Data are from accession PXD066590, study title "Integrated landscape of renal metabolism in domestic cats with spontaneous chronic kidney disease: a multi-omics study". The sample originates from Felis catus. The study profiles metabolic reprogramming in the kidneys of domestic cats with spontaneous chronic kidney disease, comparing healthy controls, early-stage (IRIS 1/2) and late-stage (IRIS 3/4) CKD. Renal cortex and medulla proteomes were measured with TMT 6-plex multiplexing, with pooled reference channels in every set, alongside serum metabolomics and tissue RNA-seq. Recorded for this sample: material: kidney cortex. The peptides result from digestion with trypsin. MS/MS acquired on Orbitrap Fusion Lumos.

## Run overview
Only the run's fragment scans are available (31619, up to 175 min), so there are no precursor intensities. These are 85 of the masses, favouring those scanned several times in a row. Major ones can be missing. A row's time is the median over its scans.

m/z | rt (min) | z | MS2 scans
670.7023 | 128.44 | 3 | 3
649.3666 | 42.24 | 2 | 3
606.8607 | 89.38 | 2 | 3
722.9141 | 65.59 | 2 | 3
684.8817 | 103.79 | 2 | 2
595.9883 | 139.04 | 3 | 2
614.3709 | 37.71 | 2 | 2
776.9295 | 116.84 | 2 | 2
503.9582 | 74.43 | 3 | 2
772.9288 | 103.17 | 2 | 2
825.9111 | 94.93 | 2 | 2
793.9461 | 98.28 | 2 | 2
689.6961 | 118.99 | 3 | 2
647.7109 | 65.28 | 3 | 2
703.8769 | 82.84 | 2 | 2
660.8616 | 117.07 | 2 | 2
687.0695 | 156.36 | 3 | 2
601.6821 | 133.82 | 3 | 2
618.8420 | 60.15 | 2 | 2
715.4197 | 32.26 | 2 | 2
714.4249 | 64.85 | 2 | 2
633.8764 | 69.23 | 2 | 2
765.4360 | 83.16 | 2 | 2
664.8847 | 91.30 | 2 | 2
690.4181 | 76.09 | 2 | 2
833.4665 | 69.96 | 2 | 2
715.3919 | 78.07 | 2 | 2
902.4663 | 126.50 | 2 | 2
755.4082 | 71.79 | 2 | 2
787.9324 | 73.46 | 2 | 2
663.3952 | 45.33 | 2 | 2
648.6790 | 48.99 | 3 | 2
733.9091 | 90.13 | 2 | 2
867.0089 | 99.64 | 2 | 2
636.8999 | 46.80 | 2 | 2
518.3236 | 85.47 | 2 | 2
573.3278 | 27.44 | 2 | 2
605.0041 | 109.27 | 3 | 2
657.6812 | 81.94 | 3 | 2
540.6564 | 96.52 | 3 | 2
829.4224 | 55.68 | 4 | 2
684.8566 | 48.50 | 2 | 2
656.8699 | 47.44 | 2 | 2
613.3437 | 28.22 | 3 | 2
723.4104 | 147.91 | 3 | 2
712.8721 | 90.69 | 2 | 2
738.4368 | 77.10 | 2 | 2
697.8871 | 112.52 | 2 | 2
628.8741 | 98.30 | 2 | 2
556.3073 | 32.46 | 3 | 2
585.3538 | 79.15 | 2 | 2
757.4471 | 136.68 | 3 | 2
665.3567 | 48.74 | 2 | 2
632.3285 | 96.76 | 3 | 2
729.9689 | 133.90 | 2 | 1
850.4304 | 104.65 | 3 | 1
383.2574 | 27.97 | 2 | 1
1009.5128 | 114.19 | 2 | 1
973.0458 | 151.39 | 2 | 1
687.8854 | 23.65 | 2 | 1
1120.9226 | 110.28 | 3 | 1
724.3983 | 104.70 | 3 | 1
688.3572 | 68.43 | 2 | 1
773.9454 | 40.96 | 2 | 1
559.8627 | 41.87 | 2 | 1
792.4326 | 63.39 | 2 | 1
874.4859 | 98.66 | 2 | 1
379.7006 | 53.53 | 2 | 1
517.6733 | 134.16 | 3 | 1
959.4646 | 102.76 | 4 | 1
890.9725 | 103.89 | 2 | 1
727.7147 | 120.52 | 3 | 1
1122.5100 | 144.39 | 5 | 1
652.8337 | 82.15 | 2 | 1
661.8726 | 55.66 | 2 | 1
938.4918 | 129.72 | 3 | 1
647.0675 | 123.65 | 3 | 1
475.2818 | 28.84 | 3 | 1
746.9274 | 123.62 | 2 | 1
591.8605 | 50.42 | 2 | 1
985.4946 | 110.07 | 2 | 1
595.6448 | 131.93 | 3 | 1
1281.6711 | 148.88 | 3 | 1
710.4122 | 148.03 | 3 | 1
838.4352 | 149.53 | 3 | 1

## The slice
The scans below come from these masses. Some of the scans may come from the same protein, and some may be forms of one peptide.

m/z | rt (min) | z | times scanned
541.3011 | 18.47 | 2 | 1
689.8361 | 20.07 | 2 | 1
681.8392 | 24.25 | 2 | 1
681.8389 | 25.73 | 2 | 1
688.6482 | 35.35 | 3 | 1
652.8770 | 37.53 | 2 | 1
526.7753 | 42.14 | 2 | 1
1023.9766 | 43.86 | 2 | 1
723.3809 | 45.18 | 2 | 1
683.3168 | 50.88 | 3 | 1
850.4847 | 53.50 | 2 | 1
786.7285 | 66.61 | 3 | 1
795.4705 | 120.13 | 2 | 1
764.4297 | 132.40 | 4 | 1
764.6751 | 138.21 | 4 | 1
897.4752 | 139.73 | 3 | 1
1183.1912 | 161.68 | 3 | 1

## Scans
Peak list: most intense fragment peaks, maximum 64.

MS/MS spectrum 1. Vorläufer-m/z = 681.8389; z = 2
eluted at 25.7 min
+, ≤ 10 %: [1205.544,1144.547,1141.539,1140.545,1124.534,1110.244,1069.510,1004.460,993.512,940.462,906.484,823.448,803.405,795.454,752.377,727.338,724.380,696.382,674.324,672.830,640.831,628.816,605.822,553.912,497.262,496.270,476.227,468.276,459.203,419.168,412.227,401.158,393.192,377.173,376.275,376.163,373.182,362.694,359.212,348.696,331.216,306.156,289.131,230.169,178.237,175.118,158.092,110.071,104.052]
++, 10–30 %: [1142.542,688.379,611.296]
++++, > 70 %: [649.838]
Proposed peptide: [TMT6plex]-EHDLVM[Oxidation]SMR
Estimated probability: 0.99
From: Fatty acid synthase (FASN, A0ABI7YDG3)
Peak annotations:
mz,ion
104.052,M immonium
110.071,H immonium
158.092,y1-NH3
175.118,y1
230.169,cleaved tag
289.131,y2-NH3
306.156,y2
331.216,a1
359.212,b1
362.694,b4++
376.163,y3-NH3
393.192,y3
412.227,b5++
468.276,a2
476.227,y4-CH4SO
496.270,b2
611.296,b3
649.838,precursor-CH4SO++
672.830,precursor-H2O++
688.379,y6-CH4SO
696.382,a4
724.380,b4
752.377,y6
795.454,a5
803.405,y7-CH4SO
823.448,b5
906.484,b6-CH4SO
940.462,y8-CH4SO
993.512,b7-CH4SO
1004.460,y8

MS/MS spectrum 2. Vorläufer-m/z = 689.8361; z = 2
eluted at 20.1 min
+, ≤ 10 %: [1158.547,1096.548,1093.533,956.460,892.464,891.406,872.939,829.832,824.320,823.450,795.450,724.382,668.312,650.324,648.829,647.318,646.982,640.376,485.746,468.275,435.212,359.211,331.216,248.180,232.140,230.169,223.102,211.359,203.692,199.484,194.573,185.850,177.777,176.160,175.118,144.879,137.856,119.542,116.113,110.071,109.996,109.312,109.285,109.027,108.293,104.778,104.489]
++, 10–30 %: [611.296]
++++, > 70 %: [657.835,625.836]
Against scan 1, the neutral mass is about 15.99 Da heavier. The peaks in common include that scan's b1, b3, b4, b5 and y1.
Proposed peptide: [TMT6plex]-EHDLVM[Oxidation]SM[Oxidation]R
Estimated probability: 0.90
From: Fatty acid synthase (FASN, A0ABI7YDG3)
Peak annotations:
mz,ion
110.071,H immonium
175.118,y1
230.169,cleaved tag
331.216,a1
359.211,b1
468.275,a2
485.746,b6++
611.296,b3
657.835,precursor-CH4SO++
724.382,b4
795.450,a5
823.450,b5
956.460,y8-CH4SO

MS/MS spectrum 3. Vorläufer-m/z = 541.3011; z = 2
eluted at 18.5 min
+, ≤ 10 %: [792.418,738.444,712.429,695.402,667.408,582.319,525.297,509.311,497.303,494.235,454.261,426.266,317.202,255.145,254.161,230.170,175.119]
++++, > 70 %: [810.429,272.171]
Proposed peptide: [TMT6plex]-SHAGLDPR
Estimated probability: 0.99
From: Fatty acid synthase (FASN, A0ABI7YDG3)
Peak annotations:
mz,ion
175.119,y1
230.170,cleaved tag
254.161,y2-H2O
255.145,y2-NH3
272.171,y2
317.202,b1
426.266,a2
454.261,b2
497.303,a3
525.297,b3
582.319,b4
667.408,a5
695.402,b5
792.418,b6-H2O
810.429,b6

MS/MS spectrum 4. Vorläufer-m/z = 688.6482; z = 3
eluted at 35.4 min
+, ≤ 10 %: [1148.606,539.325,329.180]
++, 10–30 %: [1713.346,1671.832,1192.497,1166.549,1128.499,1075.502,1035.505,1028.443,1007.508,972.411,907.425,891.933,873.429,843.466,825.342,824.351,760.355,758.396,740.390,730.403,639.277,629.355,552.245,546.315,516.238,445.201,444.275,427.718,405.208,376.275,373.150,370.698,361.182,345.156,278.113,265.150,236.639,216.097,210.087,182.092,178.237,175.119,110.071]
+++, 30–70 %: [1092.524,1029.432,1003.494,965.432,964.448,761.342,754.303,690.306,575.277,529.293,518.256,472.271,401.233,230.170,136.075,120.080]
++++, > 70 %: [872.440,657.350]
Proposed peptide: [TMT6plex]-GNAGQTNYGFAN[Deamidated]STM[Oxidation]ER
Estimated probability: 0.99
From: Fatty acid synthase (FASN, A0ABI7YDG3)
Peak annotations:
mz,ion
120.080,F immonium
136.075,Y immonium
175.119,y1
216.097,internal-TN
230.170,cleaved tag
278.113,internal-NY
401.233,b2
444.275,a3
472.271,b3
529.293,b4
552.245,y4
575.277,y5-CH4SO
629.355,a5
639.277,y5
657.350,b5
690.306,y6-CH4SO
730.403,a6
740.390,b6-H2O
754.303,y6
758.396,b6
761.342,y7-CH4SO
825.342,y7
872.440,b7
965.432,y9-CH4SO
972.411,y8
1007.508,a8
1029.432,y9
1035.505,b8
1075.502,b9-NH3
1092.524,b9
1128.499,y10-CH4SO
1192.497,y10

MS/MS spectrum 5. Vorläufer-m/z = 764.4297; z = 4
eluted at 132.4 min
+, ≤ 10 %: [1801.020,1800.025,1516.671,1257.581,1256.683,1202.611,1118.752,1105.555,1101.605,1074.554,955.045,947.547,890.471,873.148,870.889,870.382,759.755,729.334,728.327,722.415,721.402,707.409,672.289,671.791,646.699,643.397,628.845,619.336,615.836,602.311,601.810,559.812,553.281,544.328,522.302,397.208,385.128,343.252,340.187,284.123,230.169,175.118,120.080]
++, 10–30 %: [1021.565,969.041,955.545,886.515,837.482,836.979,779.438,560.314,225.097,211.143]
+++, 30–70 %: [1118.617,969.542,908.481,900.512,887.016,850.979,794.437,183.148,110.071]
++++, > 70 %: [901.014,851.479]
Proposed peptide: [TMT6plex]-LNSVQSSERPLFLVHPIEGSITVFR
Estimated probability: 0.99
From: Fatty acid synthase (FASN, A0ABI7YDG3)
Peak annotations:
mz,ion
110.071,H immonium
120.080,F immonium
175.118,y1
183.148,internal-PL-CO
211.143,internal-PL
230.169,cleaved tag
340.187,internal-PIE
343.252,b1
397.208,internal-PIEG
522.302,y4
544.328,b3
559.812,y10++
615.836,b9++
619.336,y11-H2O++
643.397,b4
722.415,y6
779.438,y7
794.437,b12++
850.979,b13++
851.479,b13++ isotope
890.471,y8-H2O
900.512,b14++
901.014,b14++ isotope
908.481,y8
969.041,b15++
969.542,b15++ isotope
1021.565,y9
1074.554,b8
1118.617,y10
1800.025,b14
1801.020,b14 isotope

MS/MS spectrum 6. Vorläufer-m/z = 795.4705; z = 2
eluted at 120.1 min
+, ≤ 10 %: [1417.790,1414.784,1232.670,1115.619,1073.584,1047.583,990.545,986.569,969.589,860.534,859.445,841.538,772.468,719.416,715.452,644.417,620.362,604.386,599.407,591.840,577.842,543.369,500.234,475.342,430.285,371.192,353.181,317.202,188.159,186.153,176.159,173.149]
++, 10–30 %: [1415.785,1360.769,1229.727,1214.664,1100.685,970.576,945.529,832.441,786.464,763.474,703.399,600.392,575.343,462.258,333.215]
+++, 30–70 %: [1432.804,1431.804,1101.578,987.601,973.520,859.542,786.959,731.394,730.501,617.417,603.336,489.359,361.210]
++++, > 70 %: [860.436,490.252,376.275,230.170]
Proposed peptide: [TMT6plex]-MEIQEIQLK[TMT6plex]
Estimated probability: 0.50
Not ruled out: [TMT6plex]-MELQEIQLK[TMT6plex] [0.50]
The I/L forms fit the peaks equally well.
From: Tropomyosin 1 (TPM1, A0ABI7YX75)
Peak annotations under the best match:
mz,ion
230.170,cleaved tag
333.215,a1
353.181,internal-EIQ-H2O
361.210,b1
371.192,internal-EIQ
376.275,y1
462.258,a2
489.359,y2
490.252,b2
500.234,internal-EIQE
575.343,a3
599.407,y3-H2O
600.392,y3-NH3
603.336,b3
617.417,y3
703.399,a4
730.501,y4
731.394,b4
786.464,precursor-H2O++
786.959,precursor-NH3++
832.441,a5
841.538,y5-H2O
859.542,y5
860.436,b5
945.529,a6
969.589,y6-H2O
970.576,y6-NH3
973.520,b6
987.601,y6
1073.584,a7
1100.685,y7
1101.578,b7
1214.664,b8
1229.727,y8

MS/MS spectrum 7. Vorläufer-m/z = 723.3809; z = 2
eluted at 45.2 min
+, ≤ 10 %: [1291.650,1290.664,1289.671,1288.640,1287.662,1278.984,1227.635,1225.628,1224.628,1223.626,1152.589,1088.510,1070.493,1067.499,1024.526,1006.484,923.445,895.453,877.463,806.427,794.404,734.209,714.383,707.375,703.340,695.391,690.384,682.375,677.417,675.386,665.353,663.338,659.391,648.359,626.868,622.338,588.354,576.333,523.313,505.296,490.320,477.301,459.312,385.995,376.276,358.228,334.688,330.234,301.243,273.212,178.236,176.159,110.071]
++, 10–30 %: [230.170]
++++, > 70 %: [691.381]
Proposed peptide: HQIRQMEM[Oxidation]K[TMT6plex]
Estimated probability: 0.45
From: G2/mitotic-specific cyclin-B1 (CCNB1, A0ABI7XYQ9), if the peptide is right
Peak annotations:
mz,ion
110.071,H immonium
230.170,cleaved tag
376.276,y1
459.312,y2-CH4SO
523.313,y2
588.354,y3-CH4SO
691.381,precursor-CH4SO++
714.383,precursor-H2O++
794.404,b6
895.453,a7
923.445,b7
1006.484,b8-CH4SO
1070.493,b8
1290.664,y8-H2O
1291.650,y8-NH3

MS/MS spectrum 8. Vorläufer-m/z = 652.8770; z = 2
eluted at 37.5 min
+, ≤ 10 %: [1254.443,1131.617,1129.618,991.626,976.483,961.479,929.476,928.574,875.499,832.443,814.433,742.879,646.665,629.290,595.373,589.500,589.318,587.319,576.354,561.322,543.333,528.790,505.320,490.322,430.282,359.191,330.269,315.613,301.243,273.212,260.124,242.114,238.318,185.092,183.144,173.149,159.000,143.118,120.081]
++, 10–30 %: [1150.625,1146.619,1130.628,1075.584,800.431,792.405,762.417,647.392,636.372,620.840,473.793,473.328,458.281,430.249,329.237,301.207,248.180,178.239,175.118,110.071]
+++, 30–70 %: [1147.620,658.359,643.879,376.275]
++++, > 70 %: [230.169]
Proposed peptide: [TMT6plex]-AELDAAEK[TMT6plex]
Estimated probability: 0.99
From: Aspartate beta-hydroxylase (ASPH, A0ABI7WJA8)
Peak annotations:
mz,ion
230.169,cleaved tag
273.212,a1
301.207,b1
376.275,y1
430.249,b2
505.320,y2
543.333,b3
576.354,y3
647.392,y4
658.359,b4
762.417,y5
800.431,b6
875.499,y6
929.476,b7

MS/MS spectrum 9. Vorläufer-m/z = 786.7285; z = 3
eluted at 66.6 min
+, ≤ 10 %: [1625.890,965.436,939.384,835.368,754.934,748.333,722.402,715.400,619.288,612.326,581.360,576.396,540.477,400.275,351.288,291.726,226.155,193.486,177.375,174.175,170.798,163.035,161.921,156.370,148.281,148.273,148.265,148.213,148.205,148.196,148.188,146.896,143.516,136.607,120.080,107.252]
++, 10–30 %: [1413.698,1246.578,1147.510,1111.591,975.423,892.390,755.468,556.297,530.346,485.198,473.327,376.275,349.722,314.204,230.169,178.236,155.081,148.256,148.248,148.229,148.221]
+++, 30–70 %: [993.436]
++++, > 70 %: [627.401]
Proposed peptide: [TMT6plex]-MEEESGTPGVPSGN[Deamidated]GAPGPK[TMT6plex] as its M+1 isotope
Estimated probability: 0.90
From: RRM domain-containing protein (HNRNPM, A0ABI7ZIK1)
Peak annotations:
mz,ion
155.081,internal-PG
230.169,cleaved tag
314.204,y4++
349.722,y5++
376.275,y1
473.327,y2
485.198,internal-PSGN[Deamidated]GA
530.346,y3
556.297,y10++
619.288,b3
627.401,y4
748.333,b4
835.368,b5
892.390,b6
965.436,a7
975.423,b7-H2O
993.436,b7
1111.591,y10
1147.510,b9
1246.578,b10

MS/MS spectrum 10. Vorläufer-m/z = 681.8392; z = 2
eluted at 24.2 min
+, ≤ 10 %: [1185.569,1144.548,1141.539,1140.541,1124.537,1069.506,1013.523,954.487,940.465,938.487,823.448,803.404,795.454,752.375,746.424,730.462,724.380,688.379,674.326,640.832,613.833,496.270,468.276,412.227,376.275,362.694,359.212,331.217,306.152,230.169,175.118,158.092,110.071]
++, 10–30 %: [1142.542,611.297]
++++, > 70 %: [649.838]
Same precursor as scan 1. A modification may sit on another residue here, which would move the fragments between the two sites. Recurring here: that scan's b2, b3, b4, b4++, b5, b5++, y1 and y6.
Proposed peptide: [TMT6plex]-EHDLVMSM[Oxidation]R
Estimated probability: 0.90
Not ruled out: [TMT6plex]-EHDLVM[Oxidation]SMR [0.05]
Positional isomers that this scan does not fully resolve.
From: Fatty acid synthase (FASN, A0ABI7YDG3)
Peak annotations under the best match:
mz,ion
110.071,H immonium
158.092,y1-NH3
175.118,y1
230.169,cleaved tag
331.217,a1
359.212,b1
362.694,b4++
412.227,b5++
468.276,a2
496.270,b2
611.297,b3
649.838,precursor-CH4SO++
688.379,y6-CH4SO
724.380,b4
752.375,y6
795.454,a5
803.404,y7-CH4SO
823.448,b5
940.465,y8-CH4SO
954.487,b6

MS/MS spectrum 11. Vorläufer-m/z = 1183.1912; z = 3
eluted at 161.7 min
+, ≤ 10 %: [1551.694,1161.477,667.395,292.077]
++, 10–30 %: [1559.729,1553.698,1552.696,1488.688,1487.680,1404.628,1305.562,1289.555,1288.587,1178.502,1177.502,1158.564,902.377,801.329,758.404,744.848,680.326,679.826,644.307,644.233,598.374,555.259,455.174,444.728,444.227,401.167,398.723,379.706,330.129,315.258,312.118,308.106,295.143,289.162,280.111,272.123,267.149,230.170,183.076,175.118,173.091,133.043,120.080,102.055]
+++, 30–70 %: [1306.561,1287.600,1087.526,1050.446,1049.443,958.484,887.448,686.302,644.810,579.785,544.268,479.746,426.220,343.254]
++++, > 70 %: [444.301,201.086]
Proposed peptide: [TMT6plex]-LTPGC[Carbamidomethyl]EAEAEAEAMC[Carbamidomethyl]FFVQQFTDMEHNR
Estimated probability: 0.99
From: Fatty acid synthase (FASN, A0ABI7YDG3)
Peak annotations:
mz,ion
102.055,E immonium
120.080,F immonium
133.043,C(cam) immonium
173.091,internal-EA-CO
175.118,y1
183.076,internal-EA-H2O
201.086,internal-EA
230.170,cleaved tag
267.149,internal-FF-CO
272.123,internal-AEA
280.111,internal-C[Carbamidomethyl]F-CO
289.162,y2
292.077,internal-MC[Carbamidomethyl]
295.143,internal-FF
308.106,internal-C[Carbamidomethyl]F
312.118,internal-EAE-H2O
315.258,a1
330.129,internal-EAE
343.254,b1
401.167,y6++
426.220,y3
444.301,b2
455.174,internal-C[Carbamidomethyl]FF
555.259,y4
598.374,b4
644.233,internal-PGC[Carbamidomethyl]EAE
686.302,y5
758.404,b5
801.329,y6
887.448,b6
902.377,y7
958.484,b7
1049.443,y8
1050.446,y8 isotope
1087.526,b8
1158.564,b9
1177.502,y9
1178.502,y9 isotope
1287.600,b10
1305.562,y10
1306.561,y10 isotope
1404.628,y11
1487.680,b12
1488.688,b12 isotope
1551.694,y12
1552.696,y12 isotope
1553.698,y12 2nd isotope

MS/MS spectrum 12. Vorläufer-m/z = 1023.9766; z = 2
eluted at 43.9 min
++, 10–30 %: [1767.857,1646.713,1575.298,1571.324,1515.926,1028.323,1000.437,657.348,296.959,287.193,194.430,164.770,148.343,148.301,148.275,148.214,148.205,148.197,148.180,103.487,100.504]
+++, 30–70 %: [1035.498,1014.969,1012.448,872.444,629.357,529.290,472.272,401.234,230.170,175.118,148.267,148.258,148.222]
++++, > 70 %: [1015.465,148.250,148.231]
Relative to scan 4, the neutral mass is about 16.98 Da lighter. Shared peaks include that scan's b2, b3, b4, b5, b7, b8 and y1. Moved by the same mass: that scan's y9 to 1012.448.
Proposed peptide: [TMT6plex]-GNAGQTNYGFANSTMER
Estimated probability: 0.99
From: Fatty acid synthase (FASN, A0ABI7YDG3)
Peak annotations:
mz,ion
175.118,y1
230.170,cleaved tag
287.193,b1
401.234,b2
472.272,b3
529.290,b4
629.357,a5
657.348,b5
872.444,b7
1012.448,y9
1014.969,precursor-H2O++
1015.465,precursor-NH3++
1035.498,b8
1646.713,y15

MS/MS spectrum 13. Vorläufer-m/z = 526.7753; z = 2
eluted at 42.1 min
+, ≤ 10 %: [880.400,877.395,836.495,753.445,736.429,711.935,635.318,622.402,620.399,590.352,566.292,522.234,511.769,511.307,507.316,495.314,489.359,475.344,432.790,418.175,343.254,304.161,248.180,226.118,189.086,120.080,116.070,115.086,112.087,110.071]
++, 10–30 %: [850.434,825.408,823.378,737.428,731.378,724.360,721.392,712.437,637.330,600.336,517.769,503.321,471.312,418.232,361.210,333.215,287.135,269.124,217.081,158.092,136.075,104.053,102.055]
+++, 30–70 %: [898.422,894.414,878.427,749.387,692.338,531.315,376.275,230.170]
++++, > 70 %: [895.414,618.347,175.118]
Proposed peptide: [TMT6plex]-MGLSMER
Estimated probability: 0.99
From: RRM domain-containing protein (HNRNPM, A0ABI7ZIK1)
Peak annotations:
mz,ion
102.055,E immonium
104.053,M immonium
112.087,R-NH3 immonium
158.092,y1-NH3
175.118,y1
230.170,cleaved tag
287.135,y2-NH3
304.161,y2
333.215,a1
361.210,b1
418.175,y3-NH3
418.232,b2
503.321,a3
517.769,precursor-H2O++
522.234,y4
531.315,b3
590.352,a4
600.336,b4-H2O
618.347,b4
635.318,y5
692.338,y6
721.392,a5
731.378,b5-H2O
749.387,b5
850.434,a6
878.427,b6

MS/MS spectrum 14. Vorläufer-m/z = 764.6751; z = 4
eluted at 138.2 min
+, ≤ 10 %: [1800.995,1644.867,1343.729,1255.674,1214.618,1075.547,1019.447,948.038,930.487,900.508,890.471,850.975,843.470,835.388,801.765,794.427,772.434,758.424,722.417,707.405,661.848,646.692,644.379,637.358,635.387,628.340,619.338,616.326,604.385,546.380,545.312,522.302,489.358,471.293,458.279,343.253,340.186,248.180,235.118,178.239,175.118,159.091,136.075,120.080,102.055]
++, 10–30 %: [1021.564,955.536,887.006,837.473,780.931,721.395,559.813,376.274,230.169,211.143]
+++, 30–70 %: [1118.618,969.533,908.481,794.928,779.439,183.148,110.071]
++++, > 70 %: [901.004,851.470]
Against scan 5, the neutral mass is about 0.98 Da heavier. The peaks in common include that scan's y1, y4, y6, y7, y8, y9, y10 and y10++. Moved by the same mass, divided by the ion's charge: scan 5's b3 to 545.312, b4 to 644.379, b8 to 1075.547, b9++ to 616.326, b12++ to 794.928.
Proposed peptide: [TMT6plex]-LN[Deamidated]SVQSSERPLFLVHPIEGSITVFR
Estimated probability: 0.99
From: Fatty acid synthase (FASN, A0ABI7YDG3)
Peak annotations:
mz,ion
102.055,E immonium
110.071,H immonium
120.080,F immonium
175.118,y1
183.148,internal-PL-CO
211.143,internal-PL
230.169,cleaved tag
235.118,internal-HP
340.186,internal-PIE
343.253,b1
458.279,b2
471.293,internal-PLFL
522.302,y4
545.312,b3
559.813,y10++
616.326,b9++
619.338,y11-H2O++
628.340,y11++
635.387,y5
644.379,b4
646.692,b15+++
721.395,b11++
722.417,y6
772.434,b5
779.439,y7
794.928,b12++
851.470,b13++
890.471,y8-H2O
901.004,b14++
908.481,y8
969.533,b15++
1021.564,y9
1075.547,b8
1118.618,y10
1214.618,b9-NH3
1255.674,y11
1800.995,b14

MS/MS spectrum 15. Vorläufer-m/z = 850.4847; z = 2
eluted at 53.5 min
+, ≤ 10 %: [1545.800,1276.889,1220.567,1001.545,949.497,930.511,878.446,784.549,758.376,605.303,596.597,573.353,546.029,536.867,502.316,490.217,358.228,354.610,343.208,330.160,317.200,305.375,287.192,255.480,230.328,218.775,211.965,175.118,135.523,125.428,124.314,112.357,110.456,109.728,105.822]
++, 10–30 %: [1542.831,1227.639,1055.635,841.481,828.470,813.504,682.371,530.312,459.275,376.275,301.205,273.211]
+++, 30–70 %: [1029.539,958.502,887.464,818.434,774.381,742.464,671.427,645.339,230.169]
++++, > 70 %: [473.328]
Proposed peptide: [TMT6plex]-AGTAN[Deamidated]ELAAPTPK[TMT6plex]
Estimated probability: 0.99
From: Fatty acid synthase (FASN, A0ABI7YDG3)
Peak annotations:
mz,ion
230.169,cleaved tag
273.211,a1
301.205,b1
358.228,b2
376.275,y1
459.275,b3
473.328,y2
502.316,a4
530.312,b4
645.339,b5
671.427,y4
742.464,y5
774.381,b6
813.504,y6
841.481,precursor-H2O++
887.464,b7
930.511,a8
958.502,b8
1001.545,a9
1029.539,b9
1055.635,y8
1227.639,b11

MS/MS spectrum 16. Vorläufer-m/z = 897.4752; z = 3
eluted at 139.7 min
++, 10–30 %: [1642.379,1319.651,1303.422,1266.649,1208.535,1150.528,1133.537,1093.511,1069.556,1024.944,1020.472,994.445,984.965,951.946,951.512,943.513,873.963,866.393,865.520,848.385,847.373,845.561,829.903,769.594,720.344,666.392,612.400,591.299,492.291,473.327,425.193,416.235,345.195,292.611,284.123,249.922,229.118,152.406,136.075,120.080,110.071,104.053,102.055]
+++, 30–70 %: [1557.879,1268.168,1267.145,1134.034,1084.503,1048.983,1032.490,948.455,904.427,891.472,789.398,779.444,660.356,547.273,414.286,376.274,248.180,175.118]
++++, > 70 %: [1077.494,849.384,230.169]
Proposed peptide: [TMT6plex]-DAMLEN[Deamidated]QTPELFEDVVRPK[TMT6plex]
Estimated probability: 0.99
From: Fatty acid synthase (FASN, A0ABI7YDG3)
Peak annotations:
mz,ion
102.055,E immonium
104.053,M immonium
120.080,F immonium
230.169,cleaved tag
345.195,b1
376.274,y1
414.286,y5++
416.235,b2
473.327,y2
547.273,b3
612.400,y3-NH3
660.356,b4
666.392,y9++
779.444,y11++
789.398,b5
891.472,precursor-H2O+++
904.427,b6
951.512,y14++
1032.490,b7
1133.537,b8
1557.879,y11

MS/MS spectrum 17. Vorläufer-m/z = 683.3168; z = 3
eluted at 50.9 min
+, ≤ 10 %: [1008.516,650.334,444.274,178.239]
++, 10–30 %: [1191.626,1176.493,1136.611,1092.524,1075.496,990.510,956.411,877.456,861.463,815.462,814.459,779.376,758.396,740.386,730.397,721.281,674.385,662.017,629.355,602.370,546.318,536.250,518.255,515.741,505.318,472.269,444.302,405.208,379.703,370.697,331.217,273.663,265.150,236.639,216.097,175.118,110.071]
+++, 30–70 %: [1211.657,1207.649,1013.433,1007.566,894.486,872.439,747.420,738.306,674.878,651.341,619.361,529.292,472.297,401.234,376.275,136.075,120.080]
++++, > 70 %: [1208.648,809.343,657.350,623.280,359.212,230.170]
Compared with scan 12, this peptide measures about 0.99 Da heavier. Shared peaks include scan 12's b2, b3, b4, b5, b7 and y1. Shifted by that mass: scan 12's y9 to 1013.433.
Proposed peptide: [TMT6plex]-GNAGQTNYGFAN[Deamidated]STMER
Estimated probability: 0.99
From: Fatty acid synthase (FASN, A0ABI7YDG3)
Peak annotations:
mz,ion
120.080,F immonium
136.075,Y immonium
175.118,y1
216.097,internal-TN
230.170,cleaved tag
401.234,b2
444.274,a3
472.269,b3
529.292,b4
536.250,y4
623.280,y5
629.355,a5
657.350,b5
721.281,y6-NH3
738.306,y6
740.386,b6-H2O
758.396,b6
809.343,y7
872.439,b7
956.411,y8
1013.433,y9
1075.496,b9-NH3
1092.524,b9
1176.493,y10

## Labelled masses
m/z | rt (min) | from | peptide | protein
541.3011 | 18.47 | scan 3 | [TMT6plex]-SHAGLDPR | FASN
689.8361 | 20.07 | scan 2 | [TMT6plex]-EHDLVM[Oxidation]SM[Oxidation]R | FASN
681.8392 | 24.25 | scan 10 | [TMT6plex]-EHDLVMSM[Oxidation]R (site uncertain) | FASN
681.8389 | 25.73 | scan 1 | [TMT6plex]-EHDLVM[Oxidation]SMR | FASN
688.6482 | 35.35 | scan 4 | [TMT6plex]-GNAGQTNYGFAN[Deamidated]STM[Oxidation]ER | FASN
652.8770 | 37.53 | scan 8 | [TMT6plex]-AELDAAEK[TMT6plex] | ASPH
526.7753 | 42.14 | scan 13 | [TMT6plex]-MGLSMER | HNRNPM
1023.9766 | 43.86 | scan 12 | [TMT6plex]-GNAGQTNYGFANSTMER | FASN
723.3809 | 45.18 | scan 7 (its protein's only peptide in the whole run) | HQIRQMEM[Oxidation]K[TMT6plex] (only a guess) | CCNB1, if the peptide is right (rests on one peptide)
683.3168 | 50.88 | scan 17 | [TMT6plex]-GNAGQTNYGFAN[Deamidated]STMER | FASN
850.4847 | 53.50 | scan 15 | [TMT6plex]-AGTAN[Deamidated]ELAAPTPK[TMT6plex] | FASN
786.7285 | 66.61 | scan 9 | [TMT6plex]-MEEESGTPGVPSGN[Deamidated]GAPGPK[TMT6plex] as its M+1 isotope | HNRNPM
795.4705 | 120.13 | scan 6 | [TMT6plex]-MEIQEIQLK[TMT6plex] (I or L uncertain) | TPM1
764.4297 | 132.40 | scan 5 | [TMT6plex]-LNSVQSSERPLFLVHPIEGSITVFR | FASN
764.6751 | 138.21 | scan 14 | [TMT6plex]-LN[Deamidated]SVQSSERPLFLVHPIEGSITVFR | FASN
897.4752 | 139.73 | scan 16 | [TMT6plex]-DAMLEN[Deamidated]QTPELFEDVVRPK[TMT6plex] | FASN
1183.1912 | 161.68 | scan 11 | [TMT6plex]-LTPGC[Carbamidomethyl]EAEAEAEAMC[Carbamidomethyl]FFVQQFTDMEHNR | FASN

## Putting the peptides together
- Scans 1, 2, 3, 4, 5, 10, 11, 12, 14, 15, 16 and 17: 7 peptides of Fatty acid synthase (FASN, A0ABI7YDG3). These scans cover residues 2132-2150, 2182-2198, 2325-2333, 2350-2362, 2390-2414, 2512-2539 and 2564-2571 of its 2668 residues.
- Scans 9 and 13: 2 peptides of RRM domain-containing protein (HNRNPM, A0ABI7ZIK1). These scans cover residues 84-103 and 576-582 of its 781 residues.